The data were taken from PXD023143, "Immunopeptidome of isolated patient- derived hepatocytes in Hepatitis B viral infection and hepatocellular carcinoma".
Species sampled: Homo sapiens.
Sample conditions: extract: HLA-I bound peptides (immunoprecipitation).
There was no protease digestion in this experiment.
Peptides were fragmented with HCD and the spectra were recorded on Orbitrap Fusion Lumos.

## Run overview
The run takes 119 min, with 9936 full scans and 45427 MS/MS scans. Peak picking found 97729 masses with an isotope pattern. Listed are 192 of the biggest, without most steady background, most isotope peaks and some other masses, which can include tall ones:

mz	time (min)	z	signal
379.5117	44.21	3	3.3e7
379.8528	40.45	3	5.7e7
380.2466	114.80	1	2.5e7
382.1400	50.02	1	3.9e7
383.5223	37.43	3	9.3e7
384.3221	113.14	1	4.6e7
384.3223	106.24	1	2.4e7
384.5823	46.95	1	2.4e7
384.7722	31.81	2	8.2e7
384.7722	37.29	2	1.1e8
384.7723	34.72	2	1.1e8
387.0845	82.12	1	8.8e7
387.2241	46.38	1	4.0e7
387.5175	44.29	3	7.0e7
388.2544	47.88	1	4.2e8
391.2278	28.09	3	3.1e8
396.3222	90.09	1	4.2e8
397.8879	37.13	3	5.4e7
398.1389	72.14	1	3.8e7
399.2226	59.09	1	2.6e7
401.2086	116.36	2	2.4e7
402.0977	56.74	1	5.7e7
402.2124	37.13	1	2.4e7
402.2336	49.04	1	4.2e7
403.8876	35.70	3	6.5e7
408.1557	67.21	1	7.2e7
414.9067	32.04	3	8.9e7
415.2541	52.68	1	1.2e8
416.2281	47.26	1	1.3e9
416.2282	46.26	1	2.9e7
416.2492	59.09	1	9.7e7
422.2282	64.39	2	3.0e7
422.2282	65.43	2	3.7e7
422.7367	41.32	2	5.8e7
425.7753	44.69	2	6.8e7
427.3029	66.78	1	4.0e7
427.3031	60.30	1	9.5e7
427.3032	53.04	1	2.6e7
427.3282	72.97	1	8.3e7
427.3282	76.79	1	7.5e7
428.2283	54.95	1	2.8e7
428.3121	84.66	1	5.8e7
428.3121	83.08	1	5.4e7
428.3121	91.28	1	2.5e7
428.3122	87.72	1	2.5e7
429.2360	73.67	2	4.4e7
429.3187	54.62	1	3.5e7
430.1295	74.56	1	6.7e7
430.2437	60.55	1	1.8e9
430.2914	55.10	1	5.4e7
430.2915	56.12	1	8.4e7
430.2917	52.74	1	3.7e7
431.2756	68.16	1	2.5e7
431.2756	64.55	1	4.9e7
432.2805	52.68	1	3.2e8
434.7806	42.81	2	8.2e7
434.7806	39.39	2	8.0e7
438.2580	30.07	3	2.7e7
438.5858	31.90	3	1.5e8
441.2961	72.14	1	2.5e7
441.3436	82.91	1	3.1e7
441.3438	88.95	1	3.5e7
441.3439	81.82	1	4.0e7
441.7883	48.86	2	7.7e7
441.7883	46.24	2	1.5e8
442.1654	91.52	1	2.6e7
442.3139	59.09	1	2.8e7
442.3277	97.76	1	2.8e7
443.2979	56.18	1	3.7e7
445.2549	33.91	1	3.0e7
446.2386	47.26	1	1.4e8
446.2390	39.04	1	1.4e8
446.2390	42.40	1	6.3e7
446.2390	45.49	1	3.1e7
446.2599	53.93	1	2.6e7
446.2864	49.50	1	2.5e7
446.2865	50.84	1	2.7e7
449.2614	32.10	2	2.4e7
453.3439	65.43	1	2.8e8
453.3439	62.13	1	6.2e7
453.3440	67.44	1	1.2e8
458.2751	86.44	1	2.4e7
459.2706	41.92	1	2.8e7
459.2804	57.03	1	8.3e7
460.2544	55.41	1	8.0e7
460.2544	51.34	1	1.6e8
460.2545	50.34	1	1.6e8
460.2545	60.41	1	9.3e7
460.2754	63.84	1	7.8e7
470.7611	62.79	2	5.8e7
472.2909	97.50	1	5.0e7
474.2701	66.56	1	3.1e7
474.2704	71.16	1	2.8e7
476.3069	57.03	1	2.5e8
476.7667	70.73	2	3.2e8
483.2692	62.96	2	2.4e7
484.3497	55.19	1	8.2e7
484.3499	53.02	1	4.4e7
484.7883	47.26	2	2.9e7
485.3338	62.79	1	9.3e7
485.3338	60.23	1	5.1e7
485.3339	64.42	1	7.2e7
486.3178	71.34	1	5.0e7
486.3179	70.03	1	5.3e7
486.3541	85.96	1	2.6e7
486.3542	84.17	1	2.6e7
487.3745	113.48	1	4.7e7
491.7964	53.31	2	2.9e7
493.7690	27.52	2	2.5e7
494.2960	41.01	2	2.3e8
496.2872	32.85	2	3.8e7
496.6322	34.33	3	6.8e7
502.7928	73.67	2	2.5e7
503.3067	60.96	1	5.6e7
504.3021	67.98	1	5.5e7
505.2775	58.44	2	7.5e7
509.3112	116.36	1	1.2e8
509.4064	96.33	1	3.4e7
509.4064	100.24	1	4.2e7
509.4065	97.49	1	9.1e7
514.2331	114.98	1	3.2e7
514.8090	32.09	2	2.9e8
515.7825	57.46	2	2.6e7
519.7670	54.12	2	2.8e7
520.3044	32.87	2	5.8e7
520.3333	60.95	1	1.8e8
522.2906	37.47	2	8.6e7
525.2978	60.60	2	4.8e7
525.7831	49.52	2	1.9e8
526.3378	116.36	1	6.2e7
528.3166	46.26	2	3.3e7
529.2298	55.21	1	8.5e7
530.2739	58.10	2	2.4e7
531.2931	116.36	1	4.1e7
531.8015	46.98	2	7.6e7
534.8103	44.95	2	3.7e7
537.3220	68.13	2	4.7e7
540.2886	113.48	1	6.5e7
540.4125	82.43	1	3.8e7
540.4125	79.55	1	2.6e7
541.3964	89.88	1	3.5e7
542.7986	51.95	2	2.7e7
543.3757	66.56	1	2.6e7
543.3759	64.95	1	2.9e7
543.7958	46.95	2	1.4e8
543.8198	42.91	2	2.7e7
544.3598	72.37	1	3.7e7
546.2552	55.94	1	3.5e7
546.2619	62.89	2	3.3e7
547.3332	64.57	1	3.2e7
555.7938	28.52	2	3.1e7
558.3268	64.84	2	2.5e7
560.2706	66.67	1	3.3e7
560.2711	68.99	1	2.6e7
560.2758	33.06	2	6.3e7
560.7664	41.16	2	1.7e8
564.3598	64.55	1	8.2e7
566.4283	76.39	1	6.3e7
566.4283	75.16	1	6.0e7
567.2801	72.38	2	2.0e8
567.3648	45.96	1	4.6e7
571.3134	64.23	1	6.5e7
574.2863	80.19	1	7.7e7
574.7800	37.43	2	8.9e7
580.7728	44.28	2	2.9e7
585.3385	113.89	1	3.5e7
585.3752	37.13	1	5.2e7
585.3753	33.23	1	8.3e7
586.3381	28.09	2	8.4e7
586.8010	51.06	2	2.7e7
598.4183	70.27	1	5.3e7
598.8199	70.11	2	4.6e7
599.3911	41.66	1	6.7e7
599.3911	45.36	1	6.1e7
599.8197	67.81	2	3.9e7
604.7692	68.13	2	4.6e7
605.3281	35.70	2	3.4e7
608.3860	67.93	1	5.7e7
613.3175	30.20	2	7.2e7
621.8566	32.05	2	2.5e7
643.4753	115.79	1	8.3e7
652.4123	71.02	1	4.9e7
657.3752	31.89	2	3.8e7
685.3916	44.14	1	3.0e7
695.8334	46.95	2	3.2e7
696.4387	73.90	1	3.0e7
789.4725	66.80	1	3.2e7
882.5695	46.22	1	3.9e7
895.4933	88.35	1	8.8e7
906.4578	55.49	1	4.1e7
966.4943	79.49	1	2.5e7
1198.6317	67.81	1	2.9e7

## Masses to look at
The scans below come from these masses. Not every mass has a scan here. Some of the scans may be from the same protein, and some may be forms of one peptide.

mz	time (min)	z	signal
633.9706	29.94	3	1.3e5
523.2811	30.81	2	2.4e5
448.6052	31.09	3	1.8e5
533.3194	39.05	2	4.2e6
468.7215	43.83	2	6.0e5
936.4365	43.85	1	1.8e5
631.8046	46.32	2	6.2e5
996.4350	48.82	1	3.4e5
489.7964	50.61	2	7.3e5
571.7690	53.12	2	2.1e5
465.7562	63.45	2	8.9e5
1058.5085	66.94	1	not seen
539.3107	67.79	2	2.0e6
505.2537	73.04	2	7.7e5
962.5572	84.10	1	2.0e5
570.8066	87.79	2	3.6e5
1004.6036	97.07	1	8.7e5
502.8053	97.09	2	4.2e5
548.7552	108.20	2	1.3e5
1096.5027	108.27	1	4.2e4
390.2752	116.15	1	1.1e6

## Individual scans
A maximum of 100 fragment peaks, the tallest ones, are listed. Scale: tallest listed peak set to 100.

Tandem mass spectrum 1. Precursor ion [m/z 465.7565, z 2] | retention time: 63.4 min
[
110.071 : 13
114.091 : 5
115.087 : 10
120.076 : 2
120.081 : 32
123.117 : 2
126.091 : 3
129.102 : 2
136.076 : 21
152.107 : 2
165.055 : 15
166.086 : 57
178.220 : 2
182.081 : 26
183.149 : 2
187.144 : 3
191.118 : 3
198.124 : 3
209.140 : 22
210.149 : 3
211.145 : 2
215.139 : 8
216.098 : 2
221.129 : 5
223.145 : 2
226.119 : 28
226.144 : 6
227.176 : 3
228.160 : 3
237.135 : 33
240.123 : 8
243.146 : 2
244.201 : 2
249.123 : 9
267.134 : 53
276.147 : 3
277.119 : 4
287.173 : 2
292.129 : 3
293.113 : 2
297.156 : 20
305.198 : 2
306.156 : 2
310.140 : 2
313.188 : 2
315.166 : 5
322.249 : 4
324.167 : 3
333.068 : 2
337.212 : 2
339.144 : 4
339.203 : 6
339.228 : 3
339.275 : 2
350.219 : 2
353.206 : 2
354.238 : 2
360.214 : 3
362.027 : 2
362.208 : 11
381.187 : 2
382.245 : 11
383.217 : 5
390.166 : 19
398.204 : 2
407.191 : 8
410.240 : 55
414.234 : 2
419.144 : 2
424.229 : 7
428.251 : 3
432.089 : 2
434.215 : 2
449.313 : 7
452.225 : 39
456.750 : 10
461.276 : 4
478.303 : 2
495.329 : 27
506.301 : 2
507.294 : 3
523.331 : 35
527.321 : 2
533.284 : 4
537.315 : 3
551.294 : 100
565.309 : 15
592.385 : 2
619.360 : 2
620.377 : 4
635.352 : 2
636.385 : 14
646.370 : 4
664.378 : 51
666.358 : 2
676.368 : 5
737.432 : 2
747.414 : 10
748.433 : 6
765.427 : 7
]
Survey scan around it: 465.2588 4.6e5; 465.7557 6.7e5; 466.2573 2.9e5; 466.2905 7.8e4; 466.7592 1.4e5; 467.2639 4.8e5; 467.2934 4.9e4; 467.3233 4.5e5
Match: HVSGAVLTF (prob. 99%)
Peak annotations:
110.071 immonium H
120.081 immonium F
166.086 y1
187.144 LT-CO internal
209.140 a2
215.139 LT internal
216.098 SGA internal
237.135 b2
249.123 y2-H2O
267.134 y2
276.147 b6²⁺
306.156 b3-H2O
315.166 VSGA internal
324.167 b3
362.208 y3-H2O
381.187 b4
383.217 b8²⁺
424.229 a5
434.215 b5-H2O
452.225 b5
456.750 precursor-H2O²⁺
461.276 y4-H2O
533.284 b6-H2O
551.294 b6
636.385 a7
646.370 b7-H2O
664.378 b7
676.368 y7-H2O
737.432 a8
747.414 b8-H2O
765.427 b8

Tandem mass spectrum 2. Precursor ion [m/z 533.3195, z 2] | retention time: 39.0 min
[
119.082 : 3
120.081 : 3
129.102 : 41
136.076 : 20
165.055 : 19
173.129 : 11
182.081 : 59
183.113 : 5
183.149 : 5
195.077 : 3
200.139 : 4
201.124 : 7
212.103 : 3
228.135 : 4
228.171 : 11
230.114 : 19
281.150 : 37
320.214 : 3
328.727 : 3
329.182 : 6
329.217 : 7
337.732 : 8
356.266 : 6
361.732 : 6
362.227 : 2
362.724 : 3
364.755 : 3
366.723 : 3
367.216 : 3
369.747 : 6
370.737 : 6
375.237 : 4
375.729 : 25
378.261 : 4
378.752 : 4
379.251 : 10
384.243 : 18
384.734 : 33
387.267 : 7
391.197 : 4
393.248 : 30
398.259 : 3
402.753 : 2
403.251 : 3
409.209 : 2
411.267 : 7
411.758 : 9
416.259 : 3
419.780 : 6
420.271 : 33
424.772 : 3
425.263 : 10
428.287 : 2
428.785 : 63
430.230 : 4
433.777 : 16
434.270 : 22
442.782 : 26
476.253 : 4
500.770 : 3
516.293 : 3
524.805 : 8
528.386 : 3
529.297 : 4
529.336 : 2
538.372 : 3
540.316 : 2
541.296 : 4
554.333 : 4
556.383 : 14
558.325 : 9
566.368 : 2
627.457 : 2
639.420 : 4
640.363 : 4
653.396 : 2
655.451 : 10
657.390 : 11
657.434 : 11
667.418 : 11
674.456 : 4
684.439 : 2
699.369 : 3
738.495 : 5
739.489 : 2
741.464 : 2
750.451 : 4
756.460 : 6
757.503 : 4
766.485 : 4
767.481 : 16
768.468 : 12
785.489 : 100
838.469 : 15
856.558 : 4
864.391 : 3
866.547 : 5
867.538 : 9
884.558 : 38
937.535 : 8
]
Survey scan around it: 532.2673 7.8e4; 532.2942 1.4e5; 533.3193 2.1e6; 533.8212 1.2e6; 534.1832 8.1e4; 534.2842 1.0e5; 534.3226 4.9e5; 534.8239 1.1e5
Match: KVKSLTQVY (prob. 99%)
Peak annotations:
136.076 immonium Y
173.129 SL-CO internal
182.081 y1
183.113 SL-H2O internal
200.139 QV-CO internal
201.124 SL internal
212.103 TQ-H2O internal
228.135 QV internal
228.171 b2
230.114 TQ internal
281.150 y2
320.214 b6-H2O²⁺
329.182 TQV internal
329.217 b6²⁺
356.266 b3
384.243 b7-H2O²⁺
384.734 b7-NH3²⁺
391.197 y3-H2O
393.248 b7²⁺
409.209 y3
428.287 VKSL internal
430.230 SLTQ internal
433.777 b8-H2O²⁺
434.270 b8-NH3²⁺
442.782 b8²⁺
524.805 precursor-NH3²⁺
528.386 a5
538.372 b5-H2O
556.383 b5
639.420 b6-H2O
657.434 b6
767.481 b7-H2O
768.468 b7-NH3
785.489 b7
838.469 y7
856.558 a8
866.547 b8-H2O
867.538 b8-NH3
884.558 b8
937.535 y8

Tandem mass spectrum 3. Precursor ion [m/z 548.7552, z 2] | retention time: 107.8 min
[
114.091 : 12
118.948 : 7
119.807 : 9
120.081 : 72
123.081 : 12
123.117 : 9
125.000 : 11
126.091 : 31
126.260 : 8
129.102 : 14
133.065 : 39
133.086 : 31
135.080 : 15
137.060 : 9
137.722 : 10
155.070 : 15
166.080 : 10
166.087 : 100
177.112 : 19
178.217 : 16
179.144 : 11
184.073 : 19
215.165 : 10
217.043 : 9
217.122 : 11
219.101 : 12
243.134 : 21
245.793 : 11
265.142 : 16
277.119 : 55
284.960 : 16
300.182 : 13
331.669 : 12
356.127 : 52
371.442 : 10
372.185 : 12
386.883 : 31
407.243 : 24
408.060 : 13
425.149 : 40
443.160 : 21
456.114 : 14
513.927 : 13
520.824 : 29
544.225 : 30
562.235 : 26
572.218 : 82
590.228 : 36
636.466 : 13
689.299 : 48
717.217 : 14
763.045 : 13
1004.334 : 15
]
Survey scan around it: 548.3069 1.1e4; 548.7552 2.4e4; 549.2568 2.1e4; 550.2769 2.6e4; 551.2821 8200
Match: [-17.0265]-QPM[+15.9949]SFVLEF (prob. 99%)
Peak annotations:
120.081 immonium F
166.087 y1
243.134 LE internal
277.119 y2-H2O
356.127 b3
425.149 b4-H2O
443.160 b4
562.235 a5
572.218 b5-H2O
590.228 b5
689.299 b6

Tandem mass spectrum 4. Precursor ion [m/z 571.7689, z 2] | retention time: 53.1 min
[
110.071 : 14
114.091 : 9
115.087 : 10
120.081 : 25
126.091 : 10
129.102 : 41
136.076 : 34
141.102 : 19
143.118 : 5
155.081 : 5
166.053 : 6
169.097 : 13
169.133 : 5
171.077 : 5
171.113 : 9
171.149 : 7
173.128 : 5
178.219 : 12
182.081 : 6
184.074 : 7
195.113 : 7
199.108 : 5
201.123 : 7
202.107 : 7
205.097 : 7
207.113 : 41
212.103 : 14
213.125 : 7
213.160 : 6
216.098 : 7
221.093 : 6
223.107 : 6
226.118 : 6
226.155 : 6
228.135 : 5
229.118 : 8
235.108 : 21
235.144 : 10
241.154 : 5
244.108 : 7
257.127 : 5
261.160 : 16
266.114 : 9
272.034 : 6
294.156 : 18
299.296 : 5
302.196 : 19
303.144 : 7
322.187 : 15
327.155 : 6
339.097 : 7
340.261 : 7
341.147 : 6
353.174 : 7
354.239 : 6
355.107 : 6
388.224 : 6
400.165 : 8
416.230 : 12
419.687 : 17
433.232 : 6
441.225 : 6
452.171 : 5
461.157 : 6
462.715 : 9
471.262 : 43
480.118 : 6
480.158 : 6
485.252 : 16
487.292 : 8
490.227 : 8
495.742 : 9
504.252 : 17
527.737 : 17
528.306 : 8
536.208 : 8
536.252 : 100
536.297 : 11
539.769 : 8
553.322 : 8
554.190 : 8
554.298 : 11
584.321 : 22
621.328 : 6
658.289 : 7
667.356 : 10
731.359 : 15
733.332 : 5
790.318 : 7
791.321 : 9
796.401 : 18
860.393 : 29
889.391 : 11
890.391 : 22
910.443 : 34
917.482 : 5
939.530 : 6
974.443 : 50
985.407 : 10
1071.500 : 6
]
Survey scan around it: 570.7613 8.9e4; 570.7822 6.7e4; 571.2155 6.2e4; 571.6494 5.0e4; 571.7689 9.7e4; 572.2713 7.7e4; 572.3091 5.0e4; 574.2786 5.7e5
Match: APNEM[+15.9949]VYRF (prob. 99%)
Peak annotations:
120.081 immonium F
136.076 immonium Y
141.102 a2
169.097 b2
266.114 b3-NH3
322.187 y2
341.147 PNE internal
485.252 y3
504.252 y8-CH4SO²⁺
527.737 y8-NH3²⁺
536.252 y8²⁺
539.769 precursor-CH4SO²⁺
584.321 y4
658.289 b6
667.356 y5-CH4SO
731.359 y5
796.401 y6-CH4SO
860.393 y6
910.443 y7-CH4SO
974.443 y7
1071.500 y8

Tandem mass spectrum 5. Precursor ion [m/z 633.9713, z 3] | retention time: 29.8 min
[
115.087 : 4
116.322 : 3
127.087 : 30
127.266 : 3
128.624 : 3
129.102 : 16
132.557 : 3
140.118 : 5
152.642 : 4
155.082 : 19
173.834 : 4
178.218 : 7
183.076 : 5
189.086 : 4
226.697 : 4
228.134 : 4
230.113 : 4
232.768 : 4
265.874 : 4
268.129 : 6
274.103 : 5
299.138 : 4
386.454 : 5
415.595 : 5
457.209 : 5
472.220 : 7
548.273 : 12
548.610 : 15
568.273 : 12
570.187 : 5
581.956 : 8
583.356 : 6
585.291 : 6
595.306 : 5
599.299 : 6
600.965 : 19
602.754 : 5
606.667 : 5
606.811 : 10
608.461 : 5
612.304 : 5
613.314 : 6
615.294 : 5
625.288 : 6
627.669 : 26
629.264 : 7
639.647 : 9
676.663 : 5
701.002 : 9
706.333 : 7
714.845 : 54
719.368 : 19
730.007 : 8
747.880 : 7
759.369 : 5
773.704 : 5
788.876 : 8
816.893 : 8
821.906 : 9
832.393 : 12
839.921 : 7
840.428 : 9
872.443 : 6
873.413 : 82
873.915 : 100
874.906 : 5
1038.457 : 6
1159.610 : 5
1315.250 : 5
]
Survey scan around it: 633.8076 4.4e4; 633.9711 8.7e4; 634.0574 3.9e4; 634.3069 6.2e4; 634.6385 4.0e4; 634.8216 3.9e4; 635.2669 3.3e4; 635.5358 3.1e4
Match: unidentified

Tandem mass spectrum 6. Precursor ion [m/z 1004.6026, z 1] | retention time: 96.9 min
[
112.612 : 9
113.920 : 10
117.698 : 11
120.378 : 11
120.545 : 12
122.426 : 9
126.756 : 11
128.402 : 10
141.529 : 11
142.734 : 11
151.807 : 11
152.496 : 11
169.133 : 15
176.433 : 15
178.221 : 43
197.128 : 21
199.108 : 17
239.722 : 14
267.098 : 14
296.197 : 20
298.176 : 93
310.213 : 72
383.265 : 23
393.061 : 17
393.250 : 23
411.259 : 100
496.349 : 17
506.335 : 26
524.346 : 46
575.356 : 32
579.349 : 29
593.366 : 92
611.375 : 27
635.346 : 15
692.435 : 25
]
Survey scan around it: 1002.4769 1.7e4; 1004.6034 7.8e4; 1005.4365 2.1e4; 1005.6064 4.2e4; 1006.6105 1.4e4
Match: TPVLLSVLY (prob. 99%)
Peak annotations:
169.133 PV-CO internal
197.128 PV internal
199.108 b2
298.176 b3
310.213 PVL internal
383.265 a4
393.250 b4-H2O
411.259 b4
496.349 a5
506.335 b5-H2O
524.346 b5
593.366 b6-H2O
611.375 b6
692.435 b7-H2O

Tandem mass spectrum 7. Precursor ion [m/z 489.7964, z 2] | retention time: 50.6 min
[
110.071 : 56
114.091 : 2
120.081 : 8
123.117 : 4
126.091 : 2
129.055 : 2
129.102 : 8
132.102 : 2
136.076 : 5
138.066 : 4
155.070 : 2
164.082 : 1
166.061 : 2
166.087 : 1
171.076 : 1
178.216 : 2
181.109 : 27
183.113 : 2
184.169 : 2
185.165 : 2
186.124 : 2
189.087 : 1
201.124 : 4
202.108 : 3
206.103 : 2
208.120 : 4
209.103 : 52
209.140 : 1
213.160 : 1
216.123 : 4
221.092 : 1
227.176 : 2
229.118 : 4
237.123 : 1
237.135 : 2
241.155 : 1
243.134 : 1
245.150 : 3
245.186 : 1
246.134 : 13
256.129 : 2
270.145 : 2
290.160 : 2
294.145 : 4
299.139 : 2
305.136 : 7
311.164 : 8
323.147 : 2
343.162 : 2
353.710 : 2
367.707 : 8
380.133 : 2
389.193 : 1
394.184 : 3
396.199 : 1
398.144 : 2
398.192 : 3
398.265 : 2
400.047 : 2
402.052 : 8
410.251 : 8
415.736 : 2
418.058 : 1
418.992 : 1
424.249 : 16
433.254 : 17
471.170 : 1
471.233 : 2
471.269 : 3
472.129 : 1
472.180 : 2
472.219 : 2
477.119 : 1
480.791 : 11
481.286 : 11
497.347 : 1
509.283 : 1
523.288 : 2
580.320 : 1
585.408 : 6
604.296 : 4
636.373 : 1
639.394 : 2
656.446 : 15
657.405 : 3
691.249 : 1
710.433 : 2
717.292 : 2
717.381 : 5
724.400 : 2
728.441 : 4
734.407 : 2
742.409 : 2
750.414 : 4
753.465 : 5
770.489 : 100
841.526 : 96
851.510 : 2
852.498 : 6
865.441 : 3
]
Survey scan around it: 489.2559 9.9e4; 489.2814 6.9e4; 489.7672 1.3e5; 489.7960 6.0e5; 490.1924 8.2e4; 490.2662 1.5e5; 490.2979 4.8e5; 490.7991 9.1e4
Match: HANAARLLI (prob. 99%)
Peak annotations:
110.071 immonium H
114.091 y1-H2O
132.102 y1
181.109 a2
209.103 b2
227.176 y2-H2O
245.186 y2
305.136 b3-H2O
311.164 b6²⁺
323.147 b3
367.707 b7²⁺
394.184 b4
415.736 b8-NH3²⁺
424.249 b8²⁺
480.791 precursor-H2O²⁺
481.286 precursor-NH3²⁺
497.347 y4-NH3
585.408 y5
604.296 b6-NH3
656.446 y6
717.381 b7-NH3
734.407 b7
753.465 y7-NH3
770.489 y7
841.526 y8

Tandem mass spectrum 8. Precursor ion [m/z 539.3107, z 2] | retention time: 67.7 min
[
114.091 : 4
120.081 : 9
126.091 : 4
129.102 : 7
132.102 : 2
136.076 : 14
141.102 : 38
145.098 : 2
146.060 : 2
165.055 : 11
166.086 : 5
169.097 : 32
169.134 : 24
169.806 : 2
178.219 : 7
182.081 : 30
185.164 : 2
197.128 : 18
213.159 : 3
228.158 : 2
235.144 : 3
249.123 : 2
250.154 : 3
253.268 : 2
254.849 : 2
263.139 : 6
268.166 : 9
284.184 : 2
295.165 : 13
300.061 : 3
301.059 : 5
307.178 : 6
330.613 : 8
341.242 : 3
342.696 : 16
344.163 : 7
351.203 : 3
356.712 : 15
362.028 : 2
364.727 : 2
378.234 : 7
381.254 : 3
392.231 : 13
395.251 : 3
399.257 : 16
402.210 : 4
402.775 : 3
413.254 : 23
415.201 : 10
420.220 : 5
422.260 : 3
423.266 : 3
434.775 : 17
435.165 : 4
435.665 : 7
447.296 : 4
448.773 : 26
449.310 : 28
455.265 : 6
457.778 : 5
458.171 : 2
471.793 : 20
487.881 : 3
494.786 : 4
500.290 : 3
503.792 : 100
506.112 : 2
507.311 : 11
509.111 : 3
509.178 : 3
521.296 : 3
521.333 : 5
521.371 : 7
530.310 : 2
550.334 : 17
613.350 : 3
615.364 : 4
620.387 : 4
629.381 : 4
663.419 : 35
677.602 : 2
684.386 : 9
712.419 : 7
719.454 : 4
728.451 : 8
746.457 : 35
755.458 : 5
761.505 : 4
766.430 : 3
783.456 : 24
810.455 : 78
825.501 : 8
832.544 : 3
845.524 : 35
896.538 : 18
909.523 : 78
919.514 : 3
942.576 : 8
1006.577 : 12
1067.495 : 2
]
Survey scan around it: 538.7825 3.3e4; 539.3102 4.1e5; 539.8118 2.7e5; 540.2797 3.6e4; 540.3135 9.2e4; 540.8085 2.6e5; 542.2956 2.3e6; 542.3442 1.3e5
Match: APVM[+15.9949]LRVLY (prob. 99%)
Peak annotations:
136.076 immonium Y
141.102 a2
169.097 b2
169.134 PV-CO internal
182.081 y1
185.164 VL-CO internal
197.128 PV internal
213.159 VL internal
250.154 b3-H2O
268.166 b3
295.165 y2
342.696 b6²⁺
344.163 PVM[+15.9949] internal
351.203 b4-CH4SO
392.231 b7²⁺
415.201 b4
423.266 y7-CH4SO²⁺
448.773 b8²⁺
455.265 y7²⁺
471.793 y8-CH4SO²⁺
503.792 y8²⁺
507.311 precursor-CH4SO²⁺
530.310 precursor-H2O²⁺
550.334 y4
613.350 PVM[+15.9949]LR internal
620.387 b6-CH4SO
663.419 y5
684.386 b6
712.419 PVM[+15.9949]LRV internal
719.454 b7-CH4SO
746.457 y6-CH4SO
755.458 a7
766.430 b7-NH3
783.456 b7
810.455 y6
832.544 b8-CH4SO
845.524 y7-CH4SO
896.538 b8
909.523 y7
942.576 y8-CH4SO
1006.577 y8

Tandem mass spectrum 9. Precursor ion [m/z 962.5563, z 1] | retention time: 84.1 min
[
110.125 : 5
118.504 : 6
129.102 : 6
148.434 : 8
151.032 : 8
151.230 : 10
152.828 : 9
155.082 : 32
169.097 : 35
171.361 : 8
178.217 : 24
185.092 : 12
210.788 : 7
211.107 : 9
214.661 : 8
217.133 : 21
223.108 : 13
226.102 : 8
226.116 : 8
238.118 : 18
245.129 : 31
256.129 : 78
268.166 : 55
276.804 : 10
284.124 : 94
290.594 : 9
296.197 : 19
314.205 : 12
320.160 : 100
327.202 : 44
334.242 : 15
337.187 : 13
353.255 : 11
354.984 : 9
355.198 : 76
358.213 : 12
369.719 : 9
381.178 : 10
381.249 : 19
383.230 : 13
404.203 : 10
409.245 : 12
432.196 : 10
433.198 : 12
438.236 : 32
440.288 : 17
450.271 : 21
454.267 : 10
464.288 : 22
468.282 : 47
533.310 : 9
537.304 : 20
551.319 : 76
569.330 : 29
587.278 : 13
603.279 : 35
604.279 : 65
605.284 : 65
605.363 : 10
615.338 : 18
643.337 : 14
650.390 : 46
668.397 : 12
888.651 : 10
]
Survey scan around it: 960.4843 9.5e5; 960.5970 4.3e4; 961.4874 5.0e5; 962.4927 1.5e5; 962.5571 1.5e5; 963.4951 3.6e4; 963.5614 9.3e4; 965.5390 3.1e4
Match: SPAVLTVLY (prob. 99%)
Peak annotations:
185.092 b2
256.129 b3
268.166 PAV internal
296.197 VLT-H2O internal
314.205 VLT internal
327.202 a4
337.187 b4-H2O
355.198 b4
381.249 PAVL internal
440.288 a5
450.271 b5-H2O
468.282 b5
551.319 b6-H2O
569.330 b6
650.390 b7-H2O
668.397 b7

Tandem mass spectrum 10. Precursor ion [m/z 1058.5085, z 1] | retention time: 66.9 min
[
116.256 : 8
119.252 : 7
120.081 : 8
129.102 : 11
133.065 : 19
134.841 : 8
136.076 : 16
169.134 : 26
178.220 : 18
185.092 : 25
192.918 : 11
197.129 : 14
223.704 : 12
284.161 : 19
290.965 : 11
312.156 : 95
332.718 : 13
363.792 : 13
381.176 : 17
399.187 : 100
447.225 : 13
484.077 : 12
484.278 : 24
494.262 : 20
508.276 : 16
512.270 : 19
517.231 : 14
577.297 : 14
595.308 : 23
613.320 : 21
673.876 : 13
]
Match: SPVDLTYTY (prob. 99%)
Peak annotations:
136.076 immonium Y
169.134 PV-CO internal
185.092 b2
197.129 PV internal
284.161 b3
312.156 PVD internal
381.176 b4-H2O
399.187 b4
484.278 a5
494.262 b5-H2O
512.270 b5
595.308 b6-H2O
613.320 b6

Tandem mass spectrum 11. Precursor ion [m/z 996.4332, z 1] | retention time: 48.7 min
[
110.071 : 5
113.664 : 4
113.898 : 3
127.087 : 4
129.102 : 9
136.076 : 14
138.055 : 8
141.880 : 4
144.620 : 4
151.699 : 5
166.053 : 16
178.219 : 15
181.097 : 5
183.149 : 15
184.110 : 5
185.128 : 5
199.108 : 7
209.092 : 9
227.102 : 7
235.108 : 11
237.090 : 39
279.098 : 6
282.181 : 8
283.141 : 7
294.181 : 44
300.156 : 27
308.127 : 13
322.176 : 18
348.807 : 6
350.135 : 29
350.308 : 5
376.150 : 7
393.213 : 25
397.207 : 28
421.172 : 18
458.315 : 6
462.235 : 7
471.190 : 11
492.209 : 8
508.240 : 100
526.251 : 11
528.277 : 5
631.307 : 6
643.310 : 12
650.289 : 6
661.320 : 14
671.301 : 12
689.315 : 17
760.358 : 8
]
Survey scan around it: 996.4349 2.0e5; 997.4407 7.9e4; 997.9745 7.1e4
Match: EPIADYAAM[+15.9949] (prob. 99%)
Peak annotations:
136.076 immonium Y
166.053 y1
185.128 IA internal
199.108 a2
227.102 b2
235.108 YA internal
237.090 y2
279.098 DY internal
282.181 PIA internal
300.156 IAD internal
308.127 y3
350.135 ADY internal
393.213 b4-H2O
397.207 PIAD internal
421.172 ADYA internal
471.190 y4
508.240 b5-H2O
526.251 b5
631.307 PIADYA internal
661.320 a6
671.301 b6-H2O
689.315 b6
760.358 b7

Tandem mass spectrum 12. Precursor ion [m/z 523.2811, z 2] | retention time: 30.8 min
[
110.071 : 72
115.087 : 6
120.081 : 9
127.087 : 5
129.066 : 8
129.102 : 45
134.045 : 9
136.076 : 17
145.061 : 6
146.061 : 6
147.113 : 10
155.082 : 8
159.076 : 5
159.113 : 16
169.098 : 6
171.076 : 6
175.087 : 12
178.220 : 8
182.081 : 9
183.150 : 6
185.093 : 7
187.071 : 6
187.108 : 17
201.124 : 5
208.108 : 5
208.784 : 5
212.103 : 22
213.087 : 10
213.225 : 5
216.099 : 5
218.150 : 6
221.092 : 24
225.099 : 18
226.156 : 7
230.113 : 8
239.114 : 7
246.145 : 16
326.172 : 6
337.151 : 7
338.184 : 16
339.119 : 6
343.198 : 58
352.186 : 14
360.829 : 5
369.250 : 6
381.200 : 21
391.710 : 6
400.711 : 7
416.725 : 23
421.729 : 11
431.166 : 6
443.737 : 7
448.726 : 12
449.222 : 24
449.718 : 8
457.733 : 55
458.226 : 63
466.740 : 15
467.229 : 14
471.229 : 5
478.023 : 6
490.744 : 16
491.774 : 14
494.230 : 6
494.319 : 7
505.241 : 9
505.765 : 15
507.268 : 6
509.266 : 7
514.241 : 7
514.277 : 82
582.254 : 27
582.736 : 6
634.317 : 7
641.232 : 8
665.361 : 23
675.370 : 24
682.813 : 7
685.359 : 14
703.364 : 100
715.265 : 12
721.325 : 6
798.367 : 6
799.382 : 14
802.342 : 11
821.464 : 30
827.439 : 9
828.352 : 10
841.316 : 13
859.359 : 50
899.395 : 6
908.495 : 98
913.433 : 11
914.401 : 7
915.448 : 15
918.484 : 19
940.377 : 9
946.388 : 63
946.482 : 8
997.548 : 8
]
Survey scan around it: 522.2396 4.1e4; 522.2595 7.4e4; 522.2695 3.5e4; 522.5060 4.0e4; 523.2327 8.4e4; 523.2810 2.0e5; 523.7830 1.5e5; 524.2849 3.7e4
Match: HSRPPQPNI (prob. 90%)
Peak annotations:
110.071 immonium H
212.103 PN internal
225.099 b2
246.145 y2
326.172 y3-NH3
343.198 y3
352.186 b6²⁺
381.200 b3
391.710 b7-H2O²⁺
400.711 b7²⁺
448.726 b8-H2O²⁺
449.222 b8-NH3²⁺
457.733 b8²⁺
514.277 precursor-H2O²⁺
665.361 y6
675.370 a6
685.359 b6-H2O
703.364 b6
821.464 y7
908.495 y8

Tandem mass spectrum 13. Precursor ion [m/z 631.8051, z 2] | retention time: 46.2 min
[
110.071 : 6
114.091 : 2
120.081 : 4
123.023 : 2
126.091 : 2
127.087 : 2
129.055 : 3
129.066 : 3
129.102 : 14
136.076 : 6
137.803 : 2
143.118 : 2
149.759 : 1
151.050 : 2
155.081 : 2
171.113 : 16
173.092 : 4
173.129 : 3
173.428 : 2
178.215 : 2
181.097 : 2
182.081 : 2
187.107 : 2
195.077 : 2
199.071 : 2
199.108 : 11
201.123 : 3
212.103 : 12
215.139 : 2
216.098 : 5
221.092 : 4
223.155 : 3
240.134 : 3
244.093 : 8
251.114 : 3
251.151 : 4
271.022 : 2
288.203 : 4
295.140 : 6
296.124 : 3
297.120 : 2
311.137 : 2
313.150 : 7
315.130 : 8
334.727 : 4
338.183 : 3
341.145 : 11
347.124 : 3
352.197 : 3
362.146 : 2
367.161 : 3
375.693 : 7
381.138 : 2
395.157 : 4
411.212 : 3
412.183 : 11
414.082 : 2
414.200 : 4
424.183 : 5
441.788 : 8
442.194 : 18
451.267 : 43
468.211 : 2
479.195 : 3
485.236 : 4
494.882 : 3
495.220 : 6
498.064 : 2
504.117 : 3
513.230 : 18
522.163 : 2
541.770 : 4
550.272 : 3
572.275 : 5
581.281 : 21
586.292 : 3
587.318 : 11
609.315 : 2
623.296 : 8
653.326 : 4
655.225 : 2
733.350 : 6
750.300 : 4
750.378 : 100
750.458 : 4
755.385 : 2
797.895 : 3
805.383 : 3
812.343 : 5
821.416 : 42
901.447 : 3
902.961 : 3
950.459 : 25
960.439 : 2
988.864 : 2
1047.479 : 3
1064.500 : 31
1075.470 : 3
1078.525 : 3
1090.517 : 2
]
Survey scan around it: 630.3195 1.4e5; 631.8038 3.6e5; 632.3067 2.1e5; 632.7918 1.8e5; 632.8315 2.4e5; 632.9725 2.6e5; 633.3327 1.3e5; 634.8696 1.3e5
Match: TPNEAPSDLRY (prob. 99%)
Peak annotations:
136.076 immonium Y
171.113 a2
181.097 b2-H2O
182.081 y1
199.108 b2
212.103 PN internal
216.098 NE-CO internal
244.093 NE internal
295.140 b3-H2O
296.124 b3-NH3
297.120 NEA-H2O internal
313.150 b3
315.130 NEA internal
338.183 y2
341.145 PNE internal
375.693 y6²⁺
411.212 y7²⁺
412.183 PNEA internal
414.200 a4
424.183 b4-H2O
442.194 b4
451.267 y3
485.236 a5
495.220 b5-H2O
513.230 b5
572.275 y10-H2O²⁺
581.281 y10²⁺
623.296 precursor-NH3²⁺
653.326 y5
733.350 y6-NH3
750.378 y6
812.343 b8
821.416 y7
950.459 y8
1047.479 y9-NH3
1064.500 y9

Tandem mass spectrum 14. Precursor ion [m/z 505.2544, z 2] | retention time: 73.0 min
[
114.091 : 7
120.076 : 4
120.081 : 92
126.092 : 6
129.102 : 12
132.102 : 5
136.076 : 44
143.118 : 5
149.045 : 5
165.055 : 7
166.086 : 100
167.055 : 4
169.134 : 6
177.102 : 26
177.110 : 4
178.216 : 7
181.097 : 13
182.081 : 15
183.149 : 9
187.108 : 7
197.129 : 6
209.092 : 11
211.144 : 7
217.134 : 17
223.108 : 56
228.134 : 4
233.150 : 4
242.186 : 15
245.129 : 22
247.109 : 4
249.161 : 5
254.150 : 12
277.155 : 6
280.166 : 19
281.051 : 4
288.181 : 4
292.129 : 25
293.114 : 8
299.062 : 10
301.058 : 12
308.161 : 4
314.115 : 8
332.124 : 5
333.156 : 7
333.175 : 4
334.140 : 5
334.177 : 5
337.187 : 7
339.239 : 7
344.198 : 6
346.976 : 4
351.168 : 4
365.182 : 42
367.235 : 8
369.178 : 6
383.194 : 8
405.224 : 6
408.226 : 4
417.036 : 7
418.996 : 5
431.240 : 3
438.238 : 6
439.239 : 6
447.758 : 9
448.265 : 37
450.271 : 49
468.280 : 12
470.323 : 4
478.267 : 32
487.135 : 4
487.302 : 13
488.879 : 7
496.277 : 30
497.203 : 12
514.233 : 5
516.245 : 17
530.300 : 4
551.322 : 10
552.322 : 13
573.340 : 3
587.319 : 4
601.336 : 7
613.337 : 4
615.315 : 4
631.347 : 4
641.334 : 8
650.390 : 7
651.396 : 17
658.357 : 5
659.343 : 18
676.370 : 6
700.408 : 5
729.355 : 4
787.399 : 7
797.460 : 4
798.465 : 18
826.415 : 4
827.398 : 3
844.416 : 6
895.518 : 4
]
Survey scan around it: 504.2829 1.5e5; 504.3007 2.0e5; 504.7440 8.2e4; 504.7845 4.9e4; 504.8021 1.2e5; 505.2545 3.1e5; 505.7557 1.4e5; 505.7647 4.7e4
Match: EPVGIYQGF (prob. 99%)
Peak annotations:
120.081 immonium F
136.076 immonium Y
166.086 y1
169.134 PV-CO internal
197.129 PV internal
209.092 b2-H2O
223.108 y2
249.161 IY-CO internal
254.150 PVG internal
277.155 IY internal
292.129 YQ internal
308.161 b3-H2O
333.156 y3-H2O
334.140 y3-NH3
334.177 GIY internal
351.168 y3
365.182 b4-H2O
367.235 PVGI internal
383.194 b4
468.280 a5
478.267 b5-H2O
496.277 b5
497.203 y4-NH3
514.233 y4
530.300 PVGIY internal
631.347 a6
641.334 b6-H2O
658.357 PVGIYQ internal
659.343 b6
787.399 b7
826.415 b8-H2O
827.398 b8-NH3
844.416 b8

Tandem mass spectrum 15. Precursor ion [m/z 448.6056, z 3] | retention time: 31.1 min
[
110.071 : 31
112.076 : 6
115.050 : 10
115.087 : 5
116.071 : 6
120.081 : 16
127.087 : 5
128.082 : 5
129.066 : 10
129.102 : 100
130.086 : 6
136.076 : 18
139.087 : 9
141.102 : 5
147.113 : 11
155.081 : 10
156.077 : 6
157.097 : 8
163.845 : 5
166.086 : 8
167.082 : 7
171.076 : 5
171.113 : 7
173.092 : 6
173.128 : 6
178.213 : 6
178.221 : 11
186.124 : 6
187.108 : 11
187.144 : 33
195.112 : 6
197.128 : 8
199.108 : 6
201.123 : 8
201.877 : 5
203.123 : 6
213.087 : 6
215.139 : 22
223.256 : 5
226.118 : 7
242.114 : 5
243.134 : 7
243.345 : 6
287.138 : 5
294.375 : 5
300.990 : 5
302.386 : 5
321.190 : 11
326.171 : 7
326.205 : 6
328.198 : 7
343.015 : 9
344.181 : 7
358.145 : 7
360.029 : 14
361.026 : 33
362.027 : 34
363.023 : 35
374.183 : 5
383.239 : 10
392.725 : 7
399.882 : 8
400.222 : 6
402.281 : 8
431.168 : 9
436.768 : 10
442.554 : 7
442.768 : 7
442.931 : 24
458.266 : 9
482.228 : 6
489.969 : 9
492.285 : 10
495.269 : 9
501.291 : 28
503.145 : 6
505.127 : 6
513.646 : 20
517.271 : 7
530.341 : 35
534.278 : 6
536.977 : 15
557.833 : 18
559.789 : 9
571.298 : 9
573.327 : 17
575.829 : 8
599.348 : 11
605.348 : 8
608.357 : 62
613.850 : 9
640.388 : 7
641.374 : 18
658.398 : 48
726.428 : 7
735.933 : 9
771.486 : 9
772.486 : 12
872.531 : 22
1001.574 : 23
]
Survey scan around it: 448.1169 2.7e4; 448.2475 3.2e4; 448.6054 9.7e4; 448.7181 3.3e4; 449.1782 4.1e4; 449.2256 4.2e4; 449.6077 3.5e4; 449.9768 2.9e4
Match: KTLETLQQRVK (prob. 99%)
Peak annotations:
129.102 y1-H2O
130.086 y1-NH3
147.113 y1
321.190 y5-NH3²⁺
326.171 TLE-H2O internal
326.205 b3-NH3
344.181 TLE internal
402.281 y3
436.768 y7²⁺
442.931 precursor-NH3³⁺
492.285 y8-H2O²⁺
501.291 y8²⁺
530.341 y4
557.833 y9²⁺
573.327 b5
599.348 b10²⁺
608.357 y10²⁺
641.374 y5-NH3
658.398 y5
771.486 y6
872.531 y7
1001.574 y8

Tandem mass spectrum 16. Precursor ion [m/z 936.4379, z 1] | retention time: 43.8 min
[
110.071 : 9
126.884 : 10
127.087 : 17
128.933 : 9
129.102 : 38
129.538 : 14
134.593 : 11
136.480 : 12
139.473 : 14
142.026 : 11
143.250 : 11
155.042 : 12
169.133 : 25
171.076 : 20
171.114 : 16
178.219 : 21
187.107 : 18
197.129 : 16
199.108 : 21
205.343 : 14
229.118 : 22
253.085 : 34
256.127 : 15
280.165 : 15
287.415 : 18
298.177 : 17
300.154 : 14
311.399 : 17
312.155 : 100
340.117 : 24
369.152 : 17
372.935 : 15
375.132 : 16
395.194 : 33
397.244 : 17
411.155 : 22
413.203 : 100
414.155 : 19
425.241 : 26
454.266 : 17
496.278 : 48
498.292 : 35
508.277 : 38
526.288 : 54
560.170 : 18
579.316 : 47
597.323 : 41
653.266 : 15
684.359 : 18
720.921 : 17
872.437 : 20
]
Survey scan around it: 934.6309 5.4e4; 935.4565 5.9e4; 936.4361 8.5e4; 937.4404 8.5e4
Match: TPVDLASSM[+15.9949] (prob. 99%)
Peak annotations:
171.114 a2
199.108 b2
253.085 y2
298.177 b3
300.154 DLA internal
312.155 PVD internal
340.117 y3
395.194 b4-H2O
411.155 y4
413.203 b4
425.241 PVDL internal
496.278 PVDLA internal
498.292 a5
508.277 b5-H2O
526.288 b5
579.316 b6-H2O
597.323 b6
684.359 b7
872.437 precursor-CH4SO

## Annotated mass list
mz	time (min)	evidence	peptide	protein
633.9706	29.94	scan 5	unlabelled	-
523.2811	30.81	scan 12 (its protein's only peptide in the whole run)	HSRPPQPNI	CGNL1 (rests on one peptide)
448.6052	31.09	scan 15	KTLETLQQRVK	GOLGA4
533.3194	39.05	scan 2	KVKSLTQVY	GOLGA4
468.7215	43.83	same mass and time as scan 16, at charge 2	TPVDLASSM[+15.9949]	AFF4
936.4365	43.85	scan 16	TPVDLASSM[+15.9949]	AFF4
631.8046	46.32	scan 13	TPNEAPSDLRY	SIGLEC1
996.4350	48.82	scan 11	EPIADYAAM[+15.9949]	USP48
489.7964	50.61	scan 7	HANAARLLI	SIGLEC1
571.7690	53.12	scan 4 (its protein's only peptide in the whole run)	APNEM[+15.9949]VYRF	KIF2A (rests on one peptide)
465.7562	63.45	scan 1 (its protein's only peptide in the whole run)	HVSGAVLTF	DRAM2 (rests on one peptide)
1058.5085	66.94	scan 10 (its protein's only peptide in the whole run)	SPVDLTYTY	NDUFS1 (rests on one peptide)
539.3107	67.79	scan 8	APVM[+15.9949]LRVLY	SIGLEC1
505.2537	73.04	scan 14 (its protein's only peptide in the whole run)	EPVGIYQGF	PRKCD (rests on one peptide)
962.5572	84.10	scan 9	SPAVLTVLY	SIGLEC1
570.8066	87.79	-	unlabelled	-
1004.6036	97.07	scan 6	TPVLLSVLY	SIGLEC1
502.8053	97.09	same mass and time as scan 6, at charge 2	TPVLLSVLY	SIGLEC1
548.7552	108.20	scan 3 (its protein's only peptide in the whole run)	[-17.0265]-QPM[+15.9949]SFVLEF	NAP1L1 (or a close relative) (rests on one peptide)
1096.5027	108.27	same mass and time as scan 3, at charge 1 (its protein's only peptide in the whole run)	[-17.0265]-QPM[+15.9949]SFVLEF	NAP1L1 (or a close relative) (rests on one peptide)
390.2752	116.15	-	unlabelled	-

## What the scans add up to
- Scans 2 and 15: 2 peptides of Golgin subfamily A member 4 (GOLGA4, Q13439). These scans cover residues 279-289 and 880-888 of its 2230 residues.
- Scans 6, 7, 8, 9 and 13: 5 peptides of Sialoadhesin (SIGLEC1, Q9BZZ2). These scans cover residues 348-358, 507-515, 588-596, 786-794 and 1523-1531 of its 1709 residues.